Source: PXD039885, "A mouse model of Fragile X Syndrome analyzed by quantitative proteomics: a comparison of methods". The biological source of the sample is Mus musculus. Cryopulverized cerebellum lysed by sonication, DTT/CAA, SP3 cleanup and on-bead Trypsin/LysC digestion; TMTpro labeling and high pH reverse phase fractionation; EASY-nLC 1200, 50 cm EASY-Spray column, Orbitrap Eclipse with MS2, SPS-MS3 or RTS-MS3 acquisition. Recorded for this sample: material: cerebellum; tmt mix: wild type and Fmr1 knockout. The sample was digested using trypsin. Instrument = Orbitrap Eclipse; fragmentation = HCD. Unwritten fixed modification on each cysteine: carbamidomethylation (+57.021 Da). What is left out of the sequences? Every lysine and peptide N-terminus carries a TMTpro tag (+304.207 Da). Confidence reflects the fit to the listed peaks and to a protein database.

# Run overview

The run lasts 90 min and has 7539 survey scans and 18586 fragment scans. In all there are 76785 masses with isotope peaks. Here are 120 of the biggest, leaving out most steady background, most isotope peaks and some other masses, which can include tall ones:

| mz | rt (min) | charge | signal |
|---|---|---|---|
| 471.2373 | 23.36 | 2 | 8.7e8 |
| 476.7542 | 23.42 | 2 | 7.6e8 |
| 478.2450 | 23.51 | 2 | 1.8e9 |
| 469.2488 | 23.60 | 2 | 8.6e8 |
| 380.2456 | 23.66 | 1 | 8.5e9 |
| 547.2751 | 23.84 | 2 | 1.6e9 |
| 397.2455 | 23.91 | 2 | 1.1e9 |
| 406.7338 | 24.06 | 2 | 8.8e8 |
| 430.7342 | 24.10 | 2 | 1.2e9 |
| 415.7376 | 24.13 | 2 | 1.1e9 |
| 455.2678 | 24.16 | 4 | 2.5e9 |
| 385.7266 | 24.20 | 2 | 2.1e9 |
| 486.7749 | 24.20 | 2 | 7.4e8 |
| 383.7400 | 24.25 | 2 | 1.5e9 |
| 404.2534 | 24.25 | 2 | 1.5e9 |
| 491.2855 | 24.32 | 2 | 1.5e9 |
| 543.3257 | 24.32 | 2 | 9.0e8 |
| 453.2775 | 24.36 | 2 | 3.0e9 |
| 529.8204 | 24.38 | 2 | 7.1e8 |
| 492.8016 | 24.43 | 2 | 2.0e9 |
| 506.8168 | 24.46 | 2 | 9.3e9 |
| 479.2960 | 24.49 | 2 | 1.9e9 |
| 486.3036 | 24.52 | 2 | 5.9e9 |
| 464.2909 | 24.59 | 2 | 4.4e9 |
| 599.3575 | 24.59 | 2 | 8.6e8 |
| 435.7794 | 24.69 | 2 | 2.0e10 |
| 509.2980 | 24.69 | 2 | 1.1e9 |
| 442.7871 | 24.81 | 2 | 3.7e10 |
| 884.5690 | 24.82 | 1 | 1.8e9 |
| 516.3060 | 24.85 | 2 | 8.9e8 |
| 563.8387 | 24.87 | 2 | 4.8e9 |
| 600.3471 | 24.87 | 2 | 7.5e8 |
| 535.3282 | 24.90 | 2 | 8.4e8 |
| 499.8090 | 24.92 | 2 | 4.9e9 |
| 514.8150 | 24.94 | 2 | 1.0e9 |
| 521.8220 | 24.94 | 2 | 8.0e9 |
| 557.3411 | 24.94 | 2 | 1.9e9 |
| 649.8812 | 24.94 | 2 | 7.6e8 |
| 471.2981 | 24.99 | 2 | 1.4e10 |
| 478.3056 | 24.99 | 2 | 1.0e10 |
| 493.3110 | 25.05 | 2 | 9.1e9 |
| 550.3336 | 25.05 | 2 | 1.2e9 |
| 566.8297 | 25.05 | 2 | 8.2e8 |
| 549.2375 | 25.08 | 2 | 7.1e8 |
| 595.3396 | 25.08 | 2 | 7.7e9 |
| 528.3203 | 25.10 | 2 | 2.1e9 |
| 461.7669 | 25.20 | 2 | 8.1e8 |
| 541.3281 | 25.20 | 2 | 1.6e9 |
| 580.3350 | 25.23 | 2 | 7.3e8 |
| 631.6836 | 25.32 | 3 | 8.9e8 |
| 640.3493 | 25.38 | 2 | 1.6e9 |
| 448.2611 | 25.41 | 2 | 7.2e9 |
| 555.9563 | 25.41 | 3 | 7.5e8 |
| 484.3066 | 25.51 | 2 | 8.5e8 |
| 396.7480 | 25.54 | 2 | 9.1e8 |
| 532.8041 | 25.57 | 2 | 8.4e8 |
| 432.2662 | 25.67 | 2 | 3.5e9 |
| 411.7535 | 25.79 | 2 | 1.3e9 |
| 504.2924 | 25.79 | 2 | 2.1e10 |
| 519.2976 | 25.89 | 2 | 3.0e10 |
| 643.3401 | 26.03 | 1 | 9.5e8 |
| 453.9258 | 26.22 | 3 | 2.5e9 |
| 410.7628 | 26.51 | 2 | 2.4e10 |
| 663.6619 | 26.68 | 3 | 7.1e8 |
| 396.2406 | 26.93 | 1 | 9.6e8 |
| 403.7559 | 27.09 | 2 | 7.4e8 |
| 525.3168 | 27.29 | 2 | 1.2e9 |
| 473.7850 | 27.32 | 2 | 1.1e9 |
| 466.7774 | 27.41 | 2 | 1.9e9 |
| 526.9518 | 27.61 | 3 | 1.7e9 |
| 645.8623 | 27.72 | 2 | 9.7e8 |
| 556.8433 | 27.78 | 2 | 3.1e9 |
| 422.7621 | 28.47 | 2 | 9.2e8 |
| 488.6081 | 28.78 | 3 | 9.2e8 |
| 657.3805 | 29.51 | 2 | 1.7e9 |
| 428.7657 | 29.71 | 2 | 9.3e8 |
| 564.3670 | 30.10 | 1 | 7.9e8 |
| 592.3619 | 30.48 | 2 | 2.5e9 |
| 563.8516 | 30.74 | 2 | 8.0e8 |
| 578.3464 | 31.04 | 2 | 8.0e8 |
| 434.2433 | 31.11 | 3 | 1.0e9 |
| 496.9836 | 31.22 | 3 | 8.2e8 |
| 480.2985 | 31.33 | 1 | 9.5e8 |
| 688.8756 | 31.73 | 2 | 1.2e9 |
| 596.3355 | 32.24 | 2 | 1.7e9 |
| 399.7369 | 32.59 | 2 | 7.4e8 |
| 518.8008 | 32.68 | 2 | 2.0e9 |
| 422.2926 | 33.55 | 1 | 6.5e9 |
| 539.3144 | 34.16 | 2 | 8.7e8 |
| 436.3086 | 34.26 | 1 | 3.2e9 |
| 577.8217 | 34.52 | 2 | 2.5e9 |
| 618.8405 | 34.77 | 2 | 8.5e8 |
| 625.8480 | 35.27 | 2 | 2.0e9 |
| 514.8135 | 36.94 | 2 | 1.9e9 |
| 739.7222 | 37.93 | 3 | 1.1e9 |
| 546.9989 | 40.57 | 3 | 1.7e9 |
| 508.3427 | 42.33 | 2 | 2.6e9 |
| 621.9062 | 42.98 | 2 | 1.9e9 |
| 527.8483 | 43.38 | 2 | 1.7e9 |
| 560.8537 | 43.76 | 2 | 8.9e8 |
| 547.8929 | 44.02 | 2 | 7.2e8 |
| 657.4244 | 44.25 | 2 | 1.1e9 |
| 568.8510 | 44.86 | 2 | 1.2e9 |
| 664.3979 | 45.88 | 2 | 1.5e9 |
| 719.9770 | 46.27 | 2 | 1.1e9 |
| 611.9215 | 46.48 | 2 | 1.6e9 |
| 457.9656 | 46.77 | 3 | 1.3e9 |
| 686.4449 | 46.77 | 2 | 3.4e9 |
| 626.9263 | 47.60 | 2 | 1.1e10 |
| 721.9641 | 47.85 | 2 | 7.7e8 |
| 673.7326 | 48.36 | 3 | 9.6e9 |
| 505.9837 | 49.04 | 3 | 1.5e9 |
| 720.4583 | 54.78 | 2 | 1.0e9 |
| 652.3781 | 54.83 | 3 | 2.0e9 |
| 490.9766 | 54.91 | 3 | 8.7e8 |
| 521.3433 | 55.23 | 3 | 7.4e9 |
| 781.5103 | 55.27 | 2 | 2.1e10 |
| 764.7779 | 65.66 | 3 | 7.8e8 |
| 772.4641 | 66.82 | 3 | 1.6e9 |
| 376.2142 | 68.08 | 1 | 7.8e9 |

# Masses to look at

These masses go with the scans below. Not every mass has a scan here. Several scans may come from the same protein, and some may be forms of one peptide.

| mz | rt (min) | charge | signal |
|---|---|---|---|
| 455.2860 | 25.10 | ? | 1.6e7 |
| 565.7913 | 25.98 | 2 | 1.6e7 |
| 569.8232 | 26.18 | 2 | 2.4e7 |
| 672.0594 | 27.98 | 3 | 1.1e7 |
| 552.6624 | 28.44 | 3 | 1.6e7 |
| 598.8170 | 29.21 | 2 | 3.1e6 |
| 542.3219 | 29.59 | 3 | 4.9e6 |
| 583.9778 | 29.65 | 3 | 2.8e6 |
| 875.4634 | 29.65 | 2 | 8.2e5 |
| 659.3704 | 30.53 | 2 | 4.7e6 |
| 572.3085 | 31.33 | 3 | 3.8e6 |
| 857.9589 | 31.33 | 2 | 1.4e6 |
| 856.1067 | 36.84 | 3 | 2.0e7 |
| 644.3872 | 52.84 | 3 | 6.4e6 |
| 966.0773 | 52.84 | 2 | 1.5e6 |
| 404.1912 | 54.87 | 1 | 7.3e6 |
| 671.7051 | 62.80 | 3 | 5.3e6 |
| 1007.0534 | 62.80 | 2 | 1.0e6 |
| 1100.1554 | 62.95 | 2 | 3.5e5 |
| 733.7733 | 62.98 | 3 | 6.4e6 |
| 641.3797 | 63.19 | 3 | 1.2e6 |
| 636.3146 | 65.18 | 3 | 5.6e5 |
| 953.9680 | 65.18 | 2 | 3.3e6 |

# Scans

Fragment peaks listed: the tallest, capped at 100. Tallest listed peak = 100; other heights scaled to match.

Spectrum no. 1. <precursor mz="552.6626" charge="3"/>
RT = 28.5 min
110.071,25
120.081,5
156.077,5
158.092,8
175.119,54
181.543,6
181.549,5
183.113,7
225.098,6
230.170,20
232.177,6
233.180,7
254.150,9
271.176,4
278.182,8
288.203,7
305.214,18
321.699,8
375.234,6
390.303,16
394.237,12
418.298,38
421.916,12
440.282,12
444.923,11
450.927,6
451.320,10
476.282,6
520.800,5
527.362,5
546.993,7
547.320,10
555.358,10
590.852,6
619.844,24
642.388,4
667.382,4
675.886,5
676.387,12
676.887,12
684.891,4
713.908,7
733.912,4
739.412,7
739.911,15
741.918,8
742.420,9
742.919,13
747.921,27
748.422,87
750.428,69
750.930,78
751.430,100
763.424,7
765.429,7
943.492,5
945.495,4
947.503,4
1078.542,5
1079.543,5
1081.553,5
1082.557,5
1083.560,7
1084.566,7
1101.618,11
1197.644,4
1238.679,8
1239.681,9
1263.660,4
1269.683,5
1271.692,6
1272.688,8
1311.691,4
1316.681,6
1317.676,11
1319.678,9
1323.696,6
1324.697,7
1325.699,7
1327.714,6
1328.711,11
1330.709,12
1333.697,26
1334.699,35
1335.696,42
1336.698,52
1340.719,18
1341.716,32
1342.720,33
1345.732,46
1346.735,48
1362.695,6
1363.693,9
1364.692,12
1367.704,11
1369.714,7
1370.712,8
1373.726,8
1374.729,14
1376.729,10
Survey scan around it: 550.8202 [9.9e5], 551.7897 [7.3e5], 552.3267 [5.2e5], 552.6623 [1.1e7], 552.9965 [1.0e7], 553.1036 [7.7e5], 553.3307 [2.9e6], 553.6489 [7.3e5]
Interpretation: no peptide assigned

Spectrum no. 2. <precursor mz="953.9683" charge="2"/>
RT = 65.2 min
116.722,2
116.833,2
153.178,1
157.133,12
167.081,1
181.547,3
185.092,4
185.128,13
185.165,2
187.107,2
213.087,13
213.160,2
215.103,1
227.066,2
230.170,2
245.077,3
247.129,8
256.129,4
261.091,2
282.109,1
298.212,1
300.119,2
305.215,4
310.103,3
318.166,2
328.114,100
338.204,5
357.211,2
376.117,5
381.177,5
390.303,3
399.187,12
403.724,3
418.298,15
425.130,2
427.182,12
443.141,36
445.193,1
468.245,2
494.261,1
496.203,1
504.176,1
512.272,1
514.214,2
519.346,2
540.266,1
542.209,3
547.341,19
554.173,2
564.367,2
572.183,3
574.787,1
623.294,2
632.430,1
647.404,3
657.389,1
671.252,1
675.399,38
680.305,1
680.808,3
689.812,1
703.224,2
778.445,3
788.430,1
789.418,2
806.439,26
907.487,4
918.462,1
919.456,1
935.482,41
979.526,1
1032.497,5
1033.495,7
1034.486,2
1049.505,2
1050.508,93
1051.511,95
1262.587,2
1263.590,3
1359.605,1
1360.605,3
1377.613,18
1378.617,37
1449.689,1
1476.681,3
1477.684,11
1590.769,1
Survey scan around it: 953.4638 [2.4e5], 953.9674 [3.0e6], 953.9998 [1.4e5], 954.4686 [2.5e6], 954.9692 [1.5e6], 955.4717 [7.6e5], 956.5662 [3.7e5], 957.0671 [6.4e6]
Interpretation: LEQMEDPDDVIALD, 0.99
Peak labels: 328.114 int(DPD); 1051.511 b6 iso1; 1050.508 b6; 935.482 b5; 675.399 b3; 443.141 int(DPDD); 806.439 b4; 547.341 b2; 1377.613 b9; 418.298 b1; 427.182 int(PDDV); 247.129 y2; 1032.497 b6-H2O; 376.117 int(MED); 907.487 a5; 305.215 cleaved tag; 1476.681 b10; 1263.590 b8 iso1; 390.303 a1; 778.445 a4; 647.404 a3; 1262.587 b8; 519.346 a2; 789.418 b4-NH3; 318.166 y3; 540.266 int(PDDVI); 788.430 b4-H2O; 918.462 b5-NH3; 298.212 int(IAL); 1359.605 b9-H2O; 657.389 b3-H2O; 504.176 int(QMED)

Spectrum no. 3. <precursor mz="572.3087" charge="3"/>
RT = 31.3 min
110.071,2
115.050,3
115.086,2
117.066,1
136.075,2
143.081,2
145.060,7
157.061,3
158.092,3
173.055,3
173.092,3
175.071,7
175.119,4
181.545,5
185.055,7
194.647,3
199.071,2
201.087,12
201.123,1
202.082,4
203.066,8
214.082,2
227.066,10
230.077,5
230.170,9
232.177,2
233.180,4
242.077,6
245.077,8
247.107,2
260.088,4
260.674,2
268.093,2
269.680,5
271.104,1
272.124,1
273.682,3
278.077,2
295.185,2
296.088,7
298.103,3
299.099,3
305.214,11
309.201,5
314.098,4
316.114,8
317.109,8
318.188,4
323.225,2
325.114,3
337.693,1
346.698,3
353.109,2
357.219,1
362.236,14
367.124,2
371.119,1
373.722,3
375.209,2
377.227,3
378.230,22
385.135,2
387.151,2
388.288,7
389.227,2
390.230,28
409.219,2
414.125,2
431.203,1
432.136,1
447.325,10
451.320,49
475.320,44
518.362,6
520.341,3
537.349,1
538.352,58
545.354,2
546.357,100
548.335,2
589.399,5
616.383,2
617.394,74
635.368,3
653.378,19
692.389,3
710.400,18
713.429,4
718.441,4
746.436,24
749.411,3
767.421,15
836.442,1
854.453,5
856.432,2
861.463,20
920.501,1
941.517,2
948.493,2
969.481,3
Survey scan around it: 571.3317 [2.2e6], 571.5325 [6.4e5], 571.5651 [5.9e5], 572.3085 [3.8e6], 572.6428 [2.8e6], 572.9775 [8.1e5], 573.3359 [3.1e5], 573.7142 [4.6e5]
Interpretation: GLAAEDSGGDSK, 0.99
Peak labels: 546.357 b3; 617.394 b4; 538.352 y2; 451.320 y1; 475.320 b2; 746.436 b5; 861.463 b6; 653.378 y3; 710.400 y4; 767.421 y5; 362.236 b1; 201.087 int(AE); 305.214 cleaved tag; 447.325 a2; 227.066 int(ED-H2O); 316.114 int(AED); 245.077 int(ED); 317.109 int(DSGG); 203.066 int(DS); 185.055 int(DS-H2O); 145.060 int(SG); 175.071 int(DS-CO); 518.362 a3; 242.077 int(DSG-H2O); 589.399 a4; 230.077 int(GGD); 854.453 y6; 269.680 y2++; 202.082 int(SGG); 318.188 y3-H2O++; 260.088 int(DSG); 718.441 a5; 173.092 int(AE-CO); 749.411 y5-H2O; 635.368 y3-H2O; 115.050 int(GG); 692.389 y4-H2O; 969.481 y7; 298.103 int(AED-H2O); 346.698 y4-H2O++; 520.341 y2-H2O; 173.055 int(GD); 375.209 y5-H2O++; 260.674 y2-H2O++; 143.081 int(AA); 948.493 b7; 115.086 int(AA-CO); 387.151 int(AAED); 920.501 a7; 836.442 y6-H2O; 117.066 int(SG-CO); 272.124 int(AAE)

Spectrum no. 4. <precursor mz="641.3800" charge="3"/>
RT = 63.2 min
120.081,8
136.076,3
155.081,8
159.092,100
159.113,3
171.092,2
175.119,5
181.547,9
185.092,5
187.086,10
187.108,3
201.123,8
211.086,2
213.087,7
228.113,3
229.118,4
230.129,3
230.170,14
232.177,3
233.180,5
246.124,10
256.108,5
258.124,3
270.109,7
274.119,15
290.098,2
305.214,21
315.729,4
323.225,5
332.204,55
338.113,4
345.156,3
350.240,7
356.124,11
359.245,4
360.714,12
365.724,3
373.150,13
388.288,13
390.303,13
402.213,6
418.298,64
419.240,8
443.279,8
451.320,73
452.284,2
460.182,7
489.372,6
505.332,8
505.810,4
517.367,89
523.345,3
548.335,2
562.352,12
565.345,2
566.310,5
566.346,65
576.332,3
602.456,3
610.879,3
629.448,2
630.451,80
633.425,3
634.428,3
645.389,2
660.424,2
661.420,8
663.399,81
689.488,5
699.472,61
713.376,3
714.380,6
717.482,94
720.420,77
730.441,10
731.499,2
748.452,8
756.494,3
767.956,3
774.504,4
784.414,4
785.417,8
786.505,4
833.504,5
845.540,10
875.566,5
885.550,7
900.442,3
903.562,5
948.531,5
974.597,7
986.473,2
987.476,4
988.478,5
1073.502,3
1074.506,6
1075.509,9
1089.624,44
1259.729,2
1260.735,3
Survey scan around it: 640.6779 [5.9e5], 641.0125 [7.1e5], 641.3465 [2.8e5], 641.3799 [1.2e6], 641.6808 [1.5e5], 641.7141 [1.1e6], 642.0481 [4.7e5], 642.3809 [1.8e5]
Interpretation: LVLSWADLGPDK, 0.99
Peak labels: 159.092 W immonium; 717.482 b4; 517.367 b2; 663.399 y3; 630.451 b3; 720.420 y4; 451.320 y1; 566.346 y2; 418.298 b1; 699.472 b4-H2O; 332.204 y3++; 1089.624 b7; 305.214 cleaved tag; 274.119 int(SW); 390.303 a1; 373.150 int(WAD); 360.714 y4++; 246.124 int(SW-CO); 155.081 int(GP); 201.123 int(LS); 270.109 int(GPD); 213.087 int(PD); 885.550 b5-H2O; 974.597 b6; 460.182 int(SWAD); 489.372 a2; 256.108 int(SW-H2O); 875.566 a5; 833.504 y5; 185.092 int(PD-CO); 689.488 a4; 903.562 b5; 948.531 y6; 229.118 int(DL); 345.156 int(SWA); 258.124 int(WA); 602.456 a3; 230.129 int(WA-CO); 1260.735 b9 iso1; 645.389 y3-H2O; 1259.729 b9; 548.335 y2-H2O

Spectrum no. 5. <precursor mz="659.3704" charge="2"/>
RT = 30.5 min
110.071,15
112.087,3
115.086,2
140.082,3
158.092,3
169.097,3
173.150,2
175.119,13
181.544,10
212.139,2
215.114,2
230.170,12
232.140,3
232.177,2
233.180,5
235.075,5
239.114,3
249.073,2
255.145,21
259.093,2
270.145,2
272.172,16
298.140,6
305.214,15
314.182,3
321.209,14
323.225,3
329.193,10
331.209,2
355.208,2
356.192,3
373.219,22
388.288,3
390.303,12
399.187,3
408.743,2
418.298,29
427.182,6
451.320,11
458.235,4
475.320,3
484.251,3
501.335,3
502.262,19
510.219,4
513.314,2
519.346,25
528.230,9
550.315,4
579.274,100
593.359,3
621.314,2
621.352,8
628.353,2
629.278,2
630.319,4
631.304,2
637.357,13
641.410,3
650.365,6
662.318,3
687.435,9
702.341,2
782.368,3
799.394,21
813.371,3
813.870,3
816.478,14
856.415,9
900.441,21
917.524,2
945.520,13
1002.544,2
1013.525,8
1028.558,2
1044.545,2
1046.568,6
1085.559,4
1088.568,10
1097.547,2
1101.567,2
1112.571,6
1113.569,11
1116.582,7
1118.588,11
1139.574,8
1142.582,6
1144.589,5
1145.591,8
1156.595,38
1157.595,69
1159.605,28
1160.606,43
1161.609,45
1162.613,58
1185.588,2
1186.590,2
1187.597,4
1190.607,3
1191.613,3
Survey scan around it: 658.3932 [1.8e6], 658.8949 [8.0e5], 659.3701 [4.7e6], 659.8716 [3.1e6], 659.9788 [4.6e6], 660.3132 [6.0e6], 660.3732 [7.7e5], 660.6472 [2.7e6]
Interpretation: ITPAEETPR, 0.99
Peak labels: 418.298 b1; 519.346 b2; 373.219 y3; 255.145 y2-NH3; 900.441 y8; 799.394 y7; 502.262 y4; 272.172 y2; 305.214 cleaved tag; 816.478 b5; 945.520 b6; 175.119 y1; 390.303 a1; 528.230 int(PAEET); 687.435 b4; 650.365 p-H2O++; 298.140 int(PAE); 427.182 int(PAEE); 1046.568 b7; 356.192 y3-NH3; 501.335 b2-H2O; 782.368 y7-NH3; 484.251 y4-H2O; 158.092 y1-NH3; 399.187 int(TPAE); 112.087 R-NH3 immonium; 917.524 a6; 270.145 int(TPA); 1028.558 b7-H2O; 355.208 y3-H2O; 631.304 y5; 702.341 y6

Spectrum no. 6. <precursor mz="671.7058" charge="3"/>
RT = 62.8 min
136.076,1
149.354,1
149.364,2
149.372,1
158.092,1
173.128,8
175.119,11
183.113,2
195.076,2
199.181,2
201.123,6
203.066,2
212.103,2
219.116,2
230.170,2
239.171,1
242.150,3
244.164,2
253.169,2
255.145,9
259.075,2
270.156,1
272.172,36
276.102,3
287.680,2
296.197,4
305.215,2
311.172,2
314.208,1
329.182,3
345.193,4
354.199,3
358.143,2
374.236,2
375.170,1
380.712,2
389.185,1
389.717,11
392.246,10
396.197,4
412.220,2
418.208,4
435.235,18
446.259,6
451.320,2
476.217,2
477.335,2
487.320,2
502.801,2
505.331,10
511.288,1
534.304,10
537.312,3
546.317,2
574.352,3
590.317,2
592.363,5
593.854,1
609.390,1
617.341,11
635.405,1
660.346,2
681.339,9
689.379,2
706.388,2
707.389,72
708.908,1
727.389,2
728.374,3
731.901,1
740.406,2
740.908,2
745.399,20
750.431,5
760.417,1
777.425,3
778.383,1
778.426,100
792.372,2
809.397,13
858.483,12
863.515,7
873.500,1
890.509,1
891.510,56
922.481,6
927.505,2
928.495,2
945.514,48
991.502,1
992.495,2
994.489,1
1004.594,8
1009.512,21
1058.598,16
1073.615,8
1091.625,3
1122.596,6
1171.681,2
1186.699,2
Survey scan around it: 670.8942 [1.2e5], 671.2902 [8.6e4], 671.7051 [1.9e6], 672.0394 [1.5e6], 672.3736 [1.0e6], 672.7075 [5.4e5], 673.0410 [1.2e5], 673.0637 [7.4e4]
Interpretation: SLSDALISLQM(ox)VYPR, 0.99
Peak labels: 778.426 b5; 707.389 b4; 891.510 b6; 945.514 y8-CH4SO; 272.172 y2; 1009.512 y8; 745.399 y6-CH4SO; 435.235 y3; 1058.598 y9-CH4SO; 809.397 y6; 858.483 y7-CH4SO; 175.119 y1; 617.341 y5-CH4SO; 505.331 b2; 392.246 b1; 534.304 y4; 681.339 y5; 255.145 y2-NH3; 1004.594 b7; 1073.615 b8-H2O; 173.128 int(LS-CO); 863.515 a6; 201.123 int(LS); 1122.596 y9; 922.481 y7; 750.431 a5; 592.363 b3; 418.208 y3-NH3; 296.197 int(LIS-H2O); 329.182 int(SLQ); 276.102 int(QM(ox)); 242.150 int(LQ); 1091.625 b8; 574.352 b3-H2O; 476.217 int(SLQM(ox)); 689.379 b4-H2O; 305.215 cleaved tag; 203.066 int(SD); 183.113 int(LS-H2O); 311.172 int(SLQ-H2O); 1171.681 y10-CH4SO; 992.495 y8-NH3; 792.372 y6-NH3; 477.335 a2; 487.320 b2-H2O; 1186.699 b9-H2O; 873.500 b6-H2O; 136.076 Y immonium; 760.417 b5-H2O; 375.170 int(QM(ox)V); 991.502 y8-H2O; 158.092 y1-NH3; 389.185 int(LQM(ox)); 314.208 int(LIS)

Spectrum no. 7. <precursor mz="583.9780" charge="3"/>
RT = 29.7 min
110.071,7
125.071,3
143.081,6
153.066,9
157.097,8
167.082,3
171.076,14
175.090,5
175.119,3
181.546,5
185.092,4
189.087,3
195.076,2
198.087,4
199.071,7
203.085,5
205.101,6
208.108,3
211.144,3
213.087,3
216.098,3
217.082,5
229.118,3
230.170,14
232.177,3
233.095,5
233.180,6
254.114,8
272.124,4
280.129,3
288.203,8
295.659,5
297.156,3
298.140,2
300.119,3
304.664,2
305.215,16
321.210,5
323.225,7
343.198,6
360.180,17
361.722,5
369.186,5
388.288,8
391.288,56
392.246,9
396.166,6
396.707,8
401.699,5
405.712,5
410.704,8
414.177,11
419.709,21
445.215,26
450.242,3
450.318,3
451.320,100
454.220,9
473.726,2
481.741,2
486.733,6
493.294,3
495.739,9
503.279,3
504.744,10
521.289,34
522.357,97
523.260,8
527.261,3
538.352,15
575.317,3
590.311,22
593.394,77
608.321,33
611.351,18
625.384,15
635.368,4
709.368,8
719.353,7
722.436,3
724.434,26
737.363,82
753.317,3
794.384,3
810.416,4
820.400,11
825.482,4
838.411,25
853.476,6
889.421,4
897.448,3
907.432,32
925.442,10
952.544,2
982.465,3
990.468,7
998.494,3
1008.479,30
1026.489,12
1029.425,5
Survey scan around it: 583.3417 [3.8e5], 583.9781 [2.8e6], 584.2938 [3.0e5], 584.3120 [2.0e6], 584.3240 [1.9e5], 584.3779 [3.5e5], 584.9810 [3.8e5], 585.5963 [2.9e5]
Interpretation: SESETSTMAAK, 0.99
Peak labels: 451.320 y1; 522.357 y2; 737.363 b4; 593.394 y3; 521.289 b2; 608.321 b3; 907.432 b6-H2O; 1008.479 b7-H2O; 724.434 y4; 838.411 b5; 590.311 b3-H2O; 305.215 cleaved tag; 171.076 int(TS-H2O); 1026.489 b7; 820.400 b5-H2O; 925.442 b6; 392.246 b1; 709.368 a4; 199.071 int(ES-H2O); 719.353 b4-H2O; 205.101 int(TM-CO); 143.081 int(AA); 175.090 int(MA-CO); 203.085 int(MA); 233.095 int(TM); 217.082 int(ES); 825.482 y5; 810.416 a5; 503.279 b2-H2O; 897.448 a6; 189.087 int(TS); 493.294 a2; 998.494 a7

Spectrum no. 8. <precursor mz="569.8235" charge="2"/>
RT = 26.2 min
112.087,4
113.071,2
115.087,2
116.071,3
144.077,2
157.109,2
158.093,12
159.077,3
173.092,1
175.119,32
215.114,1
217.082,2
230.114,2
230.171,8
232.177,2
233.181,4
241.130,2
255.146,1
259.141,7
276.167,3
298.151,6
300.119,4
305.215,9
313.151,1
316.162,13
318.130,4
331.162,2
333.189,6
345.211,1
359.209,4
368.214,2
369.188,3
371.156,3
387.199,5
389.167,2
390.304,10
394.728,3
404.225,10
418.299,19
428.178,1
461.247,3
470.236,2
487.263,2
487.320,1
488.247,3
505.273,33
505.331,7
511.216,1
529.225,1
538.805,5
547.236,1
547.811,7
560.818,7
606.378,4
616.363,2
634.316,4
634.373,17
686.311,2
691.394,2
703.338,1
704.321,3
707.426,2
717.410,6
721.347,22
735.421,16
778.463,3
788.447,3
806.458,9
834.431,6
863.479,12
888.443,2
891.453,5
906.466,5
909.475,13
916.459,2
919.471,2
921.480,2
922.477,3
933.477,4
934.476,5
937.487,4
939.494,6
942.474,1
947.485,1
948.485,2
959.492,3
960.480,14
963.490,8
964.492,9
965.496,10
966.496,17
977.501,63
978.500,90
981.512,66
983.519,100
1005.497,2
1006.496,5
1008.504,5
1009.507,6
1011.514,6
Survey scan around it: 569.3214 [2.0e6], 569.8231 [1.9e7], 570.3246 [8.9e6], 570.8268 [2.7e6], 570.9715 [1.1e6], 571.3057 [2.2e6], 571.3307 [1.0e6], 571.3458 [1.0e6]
Interpretation: ISETAGTR, 0.99
Peak labels: 505.273 y5; 175.119 y1; 721.347 y7; 418.299 b1; 634.373 b3; 735.421 b4; 316.162 y3-NH3; 158.093 y1-NH3; 863.479 b6; 390.304 a1; 404.225 y4; 806.458 b5; 305.215 cleaved tag; 505.331 b2; 259.141 y2-NH3; 560.818 p-H2O++; 717.410 b4-H2O; 333.189 y3; 387.199 y4-NH3; 634.316 y6; 300.119 int(SET-H2O); 112.087 R-NH3 immonium; 606.378 a3; 318.130 int(SET); 488.247 y5-NH3; 276.167 y2; 778.463 a5; 788.447 b5-H2O; 704.321 y7-NH3; 487.263 y5-H2O; 707.426 a4; 616.363 b3-H2O; 230.114 int(TAG); 389.167 int(SETA); 331.162 int(TAGT); 157.109 y1-H2O; 703.338 y7-H2O; 487.320 b2-H2O

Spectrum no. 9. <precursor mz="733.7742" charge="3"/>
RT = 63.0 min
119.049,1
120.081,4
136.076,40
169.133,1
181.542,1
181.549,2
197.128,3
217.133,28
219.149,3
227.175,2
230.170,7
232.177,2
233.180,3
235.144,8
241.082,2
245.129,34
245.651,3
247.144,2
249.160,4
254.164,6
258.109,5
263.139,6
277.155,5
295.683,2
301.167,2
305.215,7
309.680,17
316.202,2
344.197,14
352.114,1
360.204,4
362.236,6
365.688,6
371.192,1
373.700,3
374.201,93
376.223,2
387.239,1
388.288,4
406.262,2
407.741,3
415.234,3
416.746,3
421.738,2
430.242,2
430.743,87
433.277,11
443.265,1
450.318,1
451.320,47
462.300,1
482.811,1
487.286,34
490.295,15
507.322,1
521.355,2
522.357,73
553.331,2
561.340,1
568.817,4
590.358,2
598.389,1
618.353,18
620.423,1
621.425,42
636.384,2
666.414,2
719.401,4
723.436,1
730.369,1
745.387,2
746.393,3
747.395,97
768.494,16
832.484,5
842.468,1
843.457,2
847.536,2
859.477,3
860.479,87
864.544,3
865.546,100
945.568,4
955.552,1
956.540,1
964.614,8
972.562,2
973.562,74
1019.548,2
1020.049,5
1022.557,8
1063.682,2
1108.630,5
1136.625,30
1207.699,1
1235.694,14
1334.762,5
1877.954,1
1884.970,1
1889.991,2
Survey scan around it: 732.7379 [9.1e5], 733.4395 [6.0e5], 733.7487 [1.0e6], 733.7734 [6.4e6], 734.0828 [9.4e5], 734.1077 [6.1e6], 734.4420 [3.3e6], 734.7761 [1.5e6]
Interpretation: GQQELLYVVPFVAK, 0.99
Peak labels: 865.546 y5; 747.395 b4; 860.479 b5; 973.562 b6; 522.357 y2; 451.320 y1; 621.425 y3; 136.076 Y immonium; 245.129 int(PF); 1136.625 b7; 217.133 int(PF-CO); 618.353 b3; 768.494 y4; 490.295 b2; 344.197 int(VPF); 1235.694 b8; 433.277 y5++; 964.614 y6; 235.144 int(YV-CO); 305.215 cleaved tag; 362.236 b1; 263.139 int(YV); 832.484 a5; 1334.762 b9; 277.155 int(LY); 258.109 int(QE); 1108.630 a7; 945.568 a6; 719.401 a4; 249.160 int(LY-CO); 120.081 F immonium; 415.234 int(PFVA); 219.149 int(FV-CO); 197.128 int(VP); 1063.682 y7; 227.175 int(LL); 590.358 a3; 843.457 b5-NH3; 247.144 int(FV); 376.223 int(LYV); 482.811 y6++; 730.369 b4-NH3; 443.265 int(VVPF); 1207.699 a8; 956.540 b6-NH3; 842.468 b5-H2O; 371.192 int(QEL); 462.300 a2; 955.552 b6-H2O; 169.133 int(VP-CO)

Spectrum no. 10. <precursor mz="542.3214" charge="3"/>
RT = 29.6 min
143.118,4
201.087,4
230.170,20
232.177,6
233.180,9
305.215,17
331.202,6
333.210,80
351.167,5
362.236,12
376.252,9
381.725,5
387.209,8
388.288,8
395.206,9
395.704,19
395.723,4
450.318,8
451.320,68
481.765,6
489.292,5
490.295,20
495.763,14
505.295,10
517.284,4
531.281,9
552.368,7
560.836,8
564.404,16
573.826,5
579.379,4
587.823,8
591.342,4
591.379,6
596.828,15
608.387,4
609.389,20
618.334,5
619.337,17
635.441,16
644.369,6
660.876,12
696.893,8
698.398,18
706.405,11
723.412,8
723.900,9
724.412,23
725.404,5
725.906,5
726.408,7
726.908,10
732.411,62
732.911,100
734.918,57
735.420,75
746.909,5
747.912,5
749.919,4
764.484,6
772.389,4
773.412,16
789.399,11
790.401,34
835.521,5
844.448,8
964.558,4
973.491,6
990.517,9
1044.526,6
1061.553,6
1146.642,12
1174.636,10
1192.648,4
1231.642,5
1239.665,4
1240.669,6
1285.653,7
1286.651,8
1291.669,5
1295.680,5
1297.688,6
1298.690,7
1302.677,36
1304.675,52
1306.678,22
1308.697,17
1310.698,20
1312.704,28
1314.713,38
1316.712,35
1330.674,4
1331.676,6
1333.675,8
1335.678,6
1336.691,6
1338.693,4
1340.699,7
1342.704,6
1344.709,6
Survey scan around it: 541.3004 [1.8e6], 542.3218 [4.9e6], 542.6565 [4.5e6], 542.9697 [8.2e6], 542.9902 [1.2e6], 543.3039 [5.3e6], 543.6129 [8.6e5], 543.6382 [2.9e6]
Interpretation: AEREAEALK, 0.99
Peak labels: 451.320 y1; 305.215 cleaved tag; 635.441 y3; 773.412 b4-NH3; 564.404 y2; 495.763 b6++; 1146.642 a8; 1174.636 b8; 505.295 b2; 376.252 b1; 990.517 b6; 531.281 b7++; 560.836 y7++; 387.209 b4-NH3++; 844.448 b5-NH3; 587.823 b8++; 973.491 b6-NH3; 1044.526 b7-NH3; 331.202 b3++; 1061.553 b7; 764.484 y4; 644.369 b3-NH3; 835.521 y5; 395.723 b4++; 964.558 y6

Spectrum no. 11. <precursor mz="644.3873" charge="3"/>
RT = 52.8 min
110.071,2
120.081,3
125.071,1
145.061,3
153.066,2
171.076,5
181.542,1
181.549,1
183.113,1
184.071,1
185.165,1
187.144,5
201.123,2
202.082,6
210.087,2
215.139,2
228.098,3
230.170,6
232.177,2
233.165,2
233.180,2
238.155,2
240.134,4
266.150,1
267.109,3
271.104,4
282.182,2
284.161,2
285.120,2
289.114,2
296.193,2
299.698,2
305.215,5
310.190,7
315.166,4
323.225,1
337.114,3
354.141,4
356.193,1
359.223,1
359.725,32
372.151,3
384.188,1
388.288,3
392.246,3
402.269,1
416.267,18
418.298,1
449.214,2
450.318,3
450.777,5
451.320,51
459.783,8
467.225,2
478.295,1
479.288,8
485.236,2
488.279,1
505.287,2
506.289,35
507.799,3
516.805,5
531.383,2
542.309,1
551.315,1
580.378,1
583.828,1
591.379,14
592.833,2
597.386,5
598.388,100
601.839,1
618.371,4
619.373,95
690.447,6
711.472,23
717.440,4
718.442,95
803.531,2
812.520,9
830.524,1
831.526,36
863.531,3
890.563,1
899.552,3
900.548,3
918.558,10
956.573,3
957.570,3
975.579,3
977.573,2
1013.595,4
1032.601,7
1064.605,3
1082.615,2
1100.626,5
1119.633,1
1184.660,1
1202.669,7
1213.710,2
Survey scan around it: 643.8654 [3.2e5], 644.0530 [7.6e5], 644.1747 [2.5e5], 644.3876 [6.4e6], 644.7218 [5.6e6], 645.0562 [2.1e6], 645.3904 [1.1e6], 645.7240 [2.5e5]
Interpretation: SNIVLSGGSTLFK, 0.99
Peak labels: 598.388 y2; 619.373 b3; 718.442 b4; 451.320 y1; 831.526 b5; 506.289 b2; 711.472 y3; 591.379 a3; 918.558 b6; 812.520 y4; 1032.601 b8; 1202.669 b10-H2O; 202.082 int(SGG); 690.447 a4; 305.215 cleaved tag; 1100.626 y8; 187.144 int(TL-CO); 315.166 int(LSGG); 1013.595 y7; 392.246 b1; 120.081 F immonium; 145.061 int(SG); 900.548 b6-H2O; 975.579 b7; 957.570 b7-H2O; 899.552 y5; 956.573 y6; 201.123 int(LS); 215.139 int(TL); 1213.710 y9; 1082.615 y8-H2O; 299.698 y2++; 803.531 a5; 289.114 int(SGGS); 184.071 int(SGG-H2O); 542.309 y8-NH3++; 488.279 b2-H2O; 1119.633 b9; 183.113 int(LS-H2O); 890.563 a6; 580.378 y2-H2O; 478.295 a2

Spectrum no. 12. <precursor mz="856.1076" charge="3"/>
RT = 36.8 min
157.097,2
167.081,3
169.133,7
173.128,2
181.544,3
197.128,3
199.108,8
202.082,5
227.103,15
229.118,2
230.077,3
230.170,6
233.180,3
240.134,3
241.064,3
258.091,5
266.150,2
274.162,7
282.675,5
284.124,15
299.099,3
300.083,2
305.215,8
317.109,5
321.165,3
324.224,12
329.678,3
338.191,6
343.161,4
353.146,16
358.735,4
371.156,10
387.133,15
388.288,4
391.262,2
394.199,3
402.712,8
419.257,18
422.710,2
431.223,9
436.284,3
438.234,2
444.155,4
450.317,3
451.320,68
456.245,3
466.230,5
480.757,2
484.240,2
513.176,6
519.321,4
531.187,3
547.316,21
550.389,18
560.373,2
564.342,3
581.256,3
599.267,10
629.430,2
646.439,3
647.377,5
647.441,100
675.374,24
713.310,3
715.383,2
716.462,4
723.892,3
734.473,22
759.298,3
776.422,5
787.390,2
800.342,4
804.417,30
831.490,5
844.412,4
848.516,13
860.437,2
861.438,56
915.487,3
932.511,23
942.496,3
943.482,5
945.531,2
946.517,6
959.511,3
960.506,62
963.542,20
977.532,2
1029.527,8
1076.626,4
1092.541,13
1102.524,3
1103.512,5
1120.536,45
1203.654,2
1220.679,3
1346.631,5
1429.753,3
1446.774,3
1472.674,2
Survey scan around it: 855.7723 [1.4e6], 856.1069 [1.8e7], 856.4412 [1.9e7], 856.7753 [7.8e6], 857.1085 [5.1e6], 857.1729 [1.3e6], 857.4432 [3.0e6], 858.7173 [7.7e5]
Interpretation: NQQEGVCPEGSIDNSPVK, 0.99
Peak labels: 647.441 y3; 451.320 y1; 960.506 b6; 861.438 b5; 1120.536 b7; 804.417 b4; 675.374 b3; 932.511 a6; 734.473 y4; 547.316 b2; 963.542 y6; 419.257 b1; 550.389 y2; 284.124 int(PEG); 227.103 int(PE); 387.133 int(CPE); 1092.541 a7; 848.516 y5; 324.224 y3++; 371.156 int(PEGS); 599.267 int(PEGSID); 199.108 int(PE-CO); 305.215 cleaved tag; 169.133 int(PV-CO); 946.517 y6-NH3; 1346.631 b9; 317.109 int(DNS); 831.490 y5-NH3; 1103.512 b7-NH3; 647.377 a3; 202.082 int(NS); 776.422 a4; 258.091 int(CP); 943.482 b6-NH3; 716.462 y4-H2O; 844.412 b5-NH3; 519.321 a2; 343.161 int(IDN); 1076.626 y7; 358.735 y4-H2O++; 444.155 int(CPEG); 1446.774 y11; 1220.679 y9; 1429.753 y11-NH3; 942.496 b6-H2O; 723.892 y11++; 230.077 int(DN); 197.128 int(PV); 299.099 int(DNS-H2O); 1102.524 b7-H2O; 787.390 b4-NH3; 945.531 y6-H2O; 715.383 y11-NH3++; 1472.674 b11-H2O; 1203.654 y9-NH3; 629.430 y3-H2O; 229.118 int(ID); 157.097 int(GV); 391.262 a1; 484.240 int(PEGSI)

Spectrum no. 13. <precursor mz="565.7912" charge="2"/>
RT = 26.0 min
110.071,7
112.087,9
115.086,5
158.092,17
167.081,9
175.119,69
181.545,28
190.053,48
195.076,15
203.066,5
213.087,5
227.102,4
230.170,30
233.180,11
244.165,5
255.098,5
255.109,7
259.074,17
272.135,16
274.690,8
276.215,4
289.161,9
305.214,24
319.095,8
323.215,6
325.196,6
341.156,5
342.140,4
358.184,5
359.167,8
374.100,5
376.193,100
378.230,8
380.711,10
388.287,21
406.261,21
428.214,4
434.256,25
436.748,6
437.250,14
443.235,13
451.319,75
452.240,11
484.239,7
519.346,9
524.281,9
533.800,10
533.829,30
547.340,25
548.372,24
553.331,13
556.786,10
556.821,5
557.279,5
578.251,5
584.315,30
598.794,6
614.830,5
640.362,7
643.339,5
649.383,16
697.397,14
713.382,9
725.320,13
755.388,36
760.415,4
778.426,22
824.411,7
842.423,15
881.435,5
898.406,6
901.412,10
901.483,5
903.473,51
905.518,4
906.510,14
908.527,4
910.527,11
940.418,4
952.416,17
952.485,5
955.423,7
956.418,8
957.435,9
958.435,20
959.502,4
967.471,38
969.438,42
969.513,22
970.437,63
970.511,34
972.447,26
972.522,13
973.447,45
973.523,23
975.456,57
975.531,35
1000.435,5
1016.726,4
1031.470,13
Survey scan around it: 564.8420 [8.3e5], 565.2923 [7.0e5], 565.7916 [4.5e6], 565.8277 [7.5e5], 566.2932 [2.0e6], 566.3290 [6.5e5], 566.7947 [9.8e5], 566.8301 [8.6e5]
Interpretation: TFSDSNR, 0.99
Peak labels: 376.193 y3; 175.119 y1; 755.388 b4; 305.214 cleaved tag; 406.261 b1; 158.092 y1-NH3; 272.135 y2-NH3; 842.423 b5; 725.320 y6; 553.331 b2; 556.786 p-H2O++; 112.087 R-NH3 immonium; 289.161 y2; 359.167 y3-NH3; 640.362 b3; 824.411 b5-H2O; 557.279 p-NH3++; 578.251 y5; 358.184 y3-H2O

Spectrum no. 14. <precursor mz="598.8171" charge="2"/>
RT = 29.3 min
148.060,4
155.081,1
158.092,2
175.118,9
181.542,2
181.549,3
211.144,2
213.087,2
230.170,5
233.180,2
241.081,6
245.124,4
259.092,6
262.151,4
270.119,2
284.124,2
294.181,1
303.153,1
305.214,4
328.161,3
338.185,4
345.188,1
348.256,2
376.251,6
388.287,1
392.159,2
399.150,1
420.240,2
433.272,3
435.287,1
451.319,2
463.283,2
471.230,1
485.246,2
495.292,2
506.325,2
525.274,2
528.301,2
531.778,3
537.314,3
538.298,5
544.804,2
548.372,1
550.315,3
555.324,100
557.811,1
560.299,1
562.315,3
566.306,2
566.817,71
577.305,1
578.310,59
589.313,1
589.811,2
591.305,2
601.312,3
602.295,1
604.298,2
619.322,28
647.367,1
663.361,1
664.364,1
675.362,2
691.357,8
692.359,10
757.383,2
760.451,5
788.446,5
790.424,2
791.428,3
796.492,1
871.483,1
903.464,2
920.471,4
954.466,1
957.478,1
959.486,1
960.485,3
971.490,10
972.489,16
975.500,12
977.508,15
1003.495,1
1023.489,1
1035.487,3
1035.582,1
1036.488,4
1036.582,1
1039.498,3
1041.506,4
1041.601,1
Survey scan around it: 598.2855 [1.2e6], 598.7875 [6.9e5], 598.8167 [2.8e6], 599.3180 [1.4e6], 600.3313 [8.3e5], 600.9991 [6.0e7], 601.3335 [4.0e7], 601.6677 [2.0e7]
Interpretation: ASDPLM(ox)SR, 0.99
Peak labels: 555.324 y5-CH4SO; 566.817 p-CH4SO++; 578.310 b3; 619.322 y5; 175.118 y1; 376.251 b1; 788.446 b5; 760.451 a5; 305.214 cleaved tag; 262.151 y2; 245.124 y2-NH3; 550.315 a3; 601.312 y5-H2O; 463.283 b2; 348.256 a1; 675.362 b4; 158.092 y1-NH3; 589.811 p-H2O++; 757.383 y7-CH4SO; 392.159 y3-NH3; 871.483 b6-CH4SO; 435.287 a2; 647.367 a4; 560.299 b3-H2O; 602.295 y5-NH3; 345.188 y3-CH4SO

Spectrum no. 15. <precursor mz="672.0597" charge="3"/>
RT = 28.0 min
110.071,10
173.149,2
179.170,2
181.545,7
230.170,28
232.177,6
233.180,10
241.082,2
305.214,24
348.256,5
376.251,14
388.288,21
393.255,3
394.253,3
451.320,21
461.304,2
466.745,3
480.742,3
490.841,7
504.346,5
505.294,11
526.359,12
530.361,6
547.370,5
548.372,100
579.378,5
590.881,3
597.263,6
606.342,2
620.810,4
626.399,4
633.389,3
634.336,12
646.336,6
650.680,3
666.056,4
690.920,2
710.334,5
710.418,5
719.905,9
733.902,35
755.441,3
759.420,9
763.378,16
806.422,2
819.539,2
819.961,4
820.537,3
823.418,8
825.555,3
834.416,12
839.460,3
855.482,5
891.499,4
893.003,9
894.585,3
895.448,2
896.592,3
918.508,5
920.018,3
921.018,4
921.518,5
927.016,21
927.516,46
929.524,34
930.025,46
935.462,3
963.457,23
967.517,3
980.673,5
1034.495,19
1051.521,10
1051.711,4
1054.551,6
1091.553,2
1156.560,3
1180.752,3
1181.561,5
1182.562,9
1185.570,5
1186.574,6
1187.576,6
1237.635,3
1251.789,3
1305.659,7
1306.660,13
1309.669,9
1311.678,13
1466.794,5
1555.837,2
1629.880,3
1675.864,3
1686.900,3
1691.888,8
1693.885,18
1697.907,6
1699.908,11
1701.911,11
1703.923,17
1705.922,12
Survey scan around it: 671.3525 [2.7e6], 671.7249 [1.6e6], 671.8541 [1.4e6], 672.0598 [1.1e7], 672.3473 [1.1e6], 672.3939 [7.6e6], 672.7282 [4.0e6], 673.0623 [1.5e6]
Interpretation: AEEEAEAKPK, 0.99
Peak labels: 548.372 y2; 733.902 b8++; 305.214 cleaved tag; 963.457 b6; 451.320 y1; 1034.495 b7; 763.378 b4; 376.251 b1; 834.416 b5; 526.359 y4++; 634.336 b3; 505.294 b2; 490.841 y3++; 530.361 y2-H2O; 348.256 a1; 980.673 y3; 1466.794 b8; 626.399 y6++; 666.056 p-H2O+++; 1051.711 y4; 819.961 y9++; 935.462 a6; 590.881 y5++; 1180.752 y5; 1251.789 y6; 755.441 y8++; 633.389 int(EAK); 690.920 y7++; 806.422 a5; 606.342 a3
Looks chimeric with: M(ox)EELHSQEMQK (3+), giving 579.378 y2; 710.334 b3; 710.418 y3; 823.418 b4; 839.460 y4; 967.517 y5; 1054.551 y6

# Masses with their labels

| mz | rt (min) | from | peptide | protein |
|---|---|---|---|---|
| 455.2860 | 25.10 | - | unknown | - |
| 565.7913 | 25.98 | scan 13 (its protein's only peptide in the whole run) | TFSDSNR | Ptpn13 (rests on one peptide) |
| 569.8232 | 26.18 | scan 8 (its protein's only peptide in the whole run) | ISETAGTR | Nab2 (rests on one peptide) |
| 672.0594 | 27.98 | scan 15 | AEEEAEAKPK | Ddx23 |
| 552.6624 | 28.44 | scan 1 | unknown | - |
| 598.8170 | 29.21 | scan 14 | ASDPLM(ox)SR | Rapgef2 |
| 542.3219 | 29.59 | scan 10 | AEREAEALK | Ddx23 |
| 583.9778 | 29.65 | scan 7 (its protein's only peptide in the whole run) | SESETSTMAAK | Ark2n (rests on one peptide) |
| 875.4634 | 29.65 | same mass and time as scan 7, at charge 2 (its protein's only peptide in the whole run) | SESETSTMAAK | Ark2n (rests on one peptide) |
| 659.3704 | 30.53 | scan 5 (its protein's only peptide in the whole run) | ITPAEETPR | Chlsn (rests on one peptide) |
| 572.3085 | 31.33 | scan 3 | GLAAEDSGGDSK | Naa10 |
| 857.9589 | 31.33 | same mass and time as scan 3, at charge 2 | GLAAEDSGGDSK | Naa10 |
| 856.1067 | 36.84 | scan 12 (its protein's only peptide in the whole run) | NQQEGVCPEGSIDNSPVK | Tf (rests on one peptide) |
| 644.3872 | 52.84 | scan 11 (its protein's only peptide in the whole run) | SNIVLSGGSTLFK | Actr1b (or a close relative) (rests on one peptide) |
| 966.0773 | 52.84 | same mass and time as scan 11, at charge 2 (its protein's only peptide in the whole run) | SNIVLSGGSTLFK | Actr1b (or a close relative) (rests on one peptide) |
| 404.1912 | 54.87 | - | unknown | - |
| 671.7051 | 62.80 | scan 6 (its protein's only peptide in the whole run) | SLSDALISLQM(ox)VYPR | Nckap1 (rests on one peptide) |
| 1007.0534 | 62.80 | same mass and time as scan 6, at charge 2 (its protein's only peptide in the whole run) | SLSDALISLQM(ox)VYPR | Nckap1 (rests on one peptide) |
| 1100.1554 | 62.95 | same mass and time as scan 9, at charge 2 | GQQELLYVVPFVAK | Cnot1 |
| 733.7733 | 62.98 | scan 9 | GQQELLYVVPFVAK | Cnot1 |
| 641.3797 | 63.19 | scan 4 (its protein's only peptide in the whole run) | LVLSWADLGPDK | Pxk (rests on one peptide) |
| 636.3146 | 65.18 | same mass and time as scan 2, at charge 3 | LEQMEDPDDVIALD | Uba2 |
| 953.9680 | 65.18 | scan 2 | LEQMEDPDDVIALD | Uba2 |

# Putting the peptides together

- Scans 10 and 15: 2 peptides of Probable ATP-dependent RNA helicase DDX23 (Ddx23, D3Z0M9). These scans cover residues 152-161 and 166-174 of its 819 residues.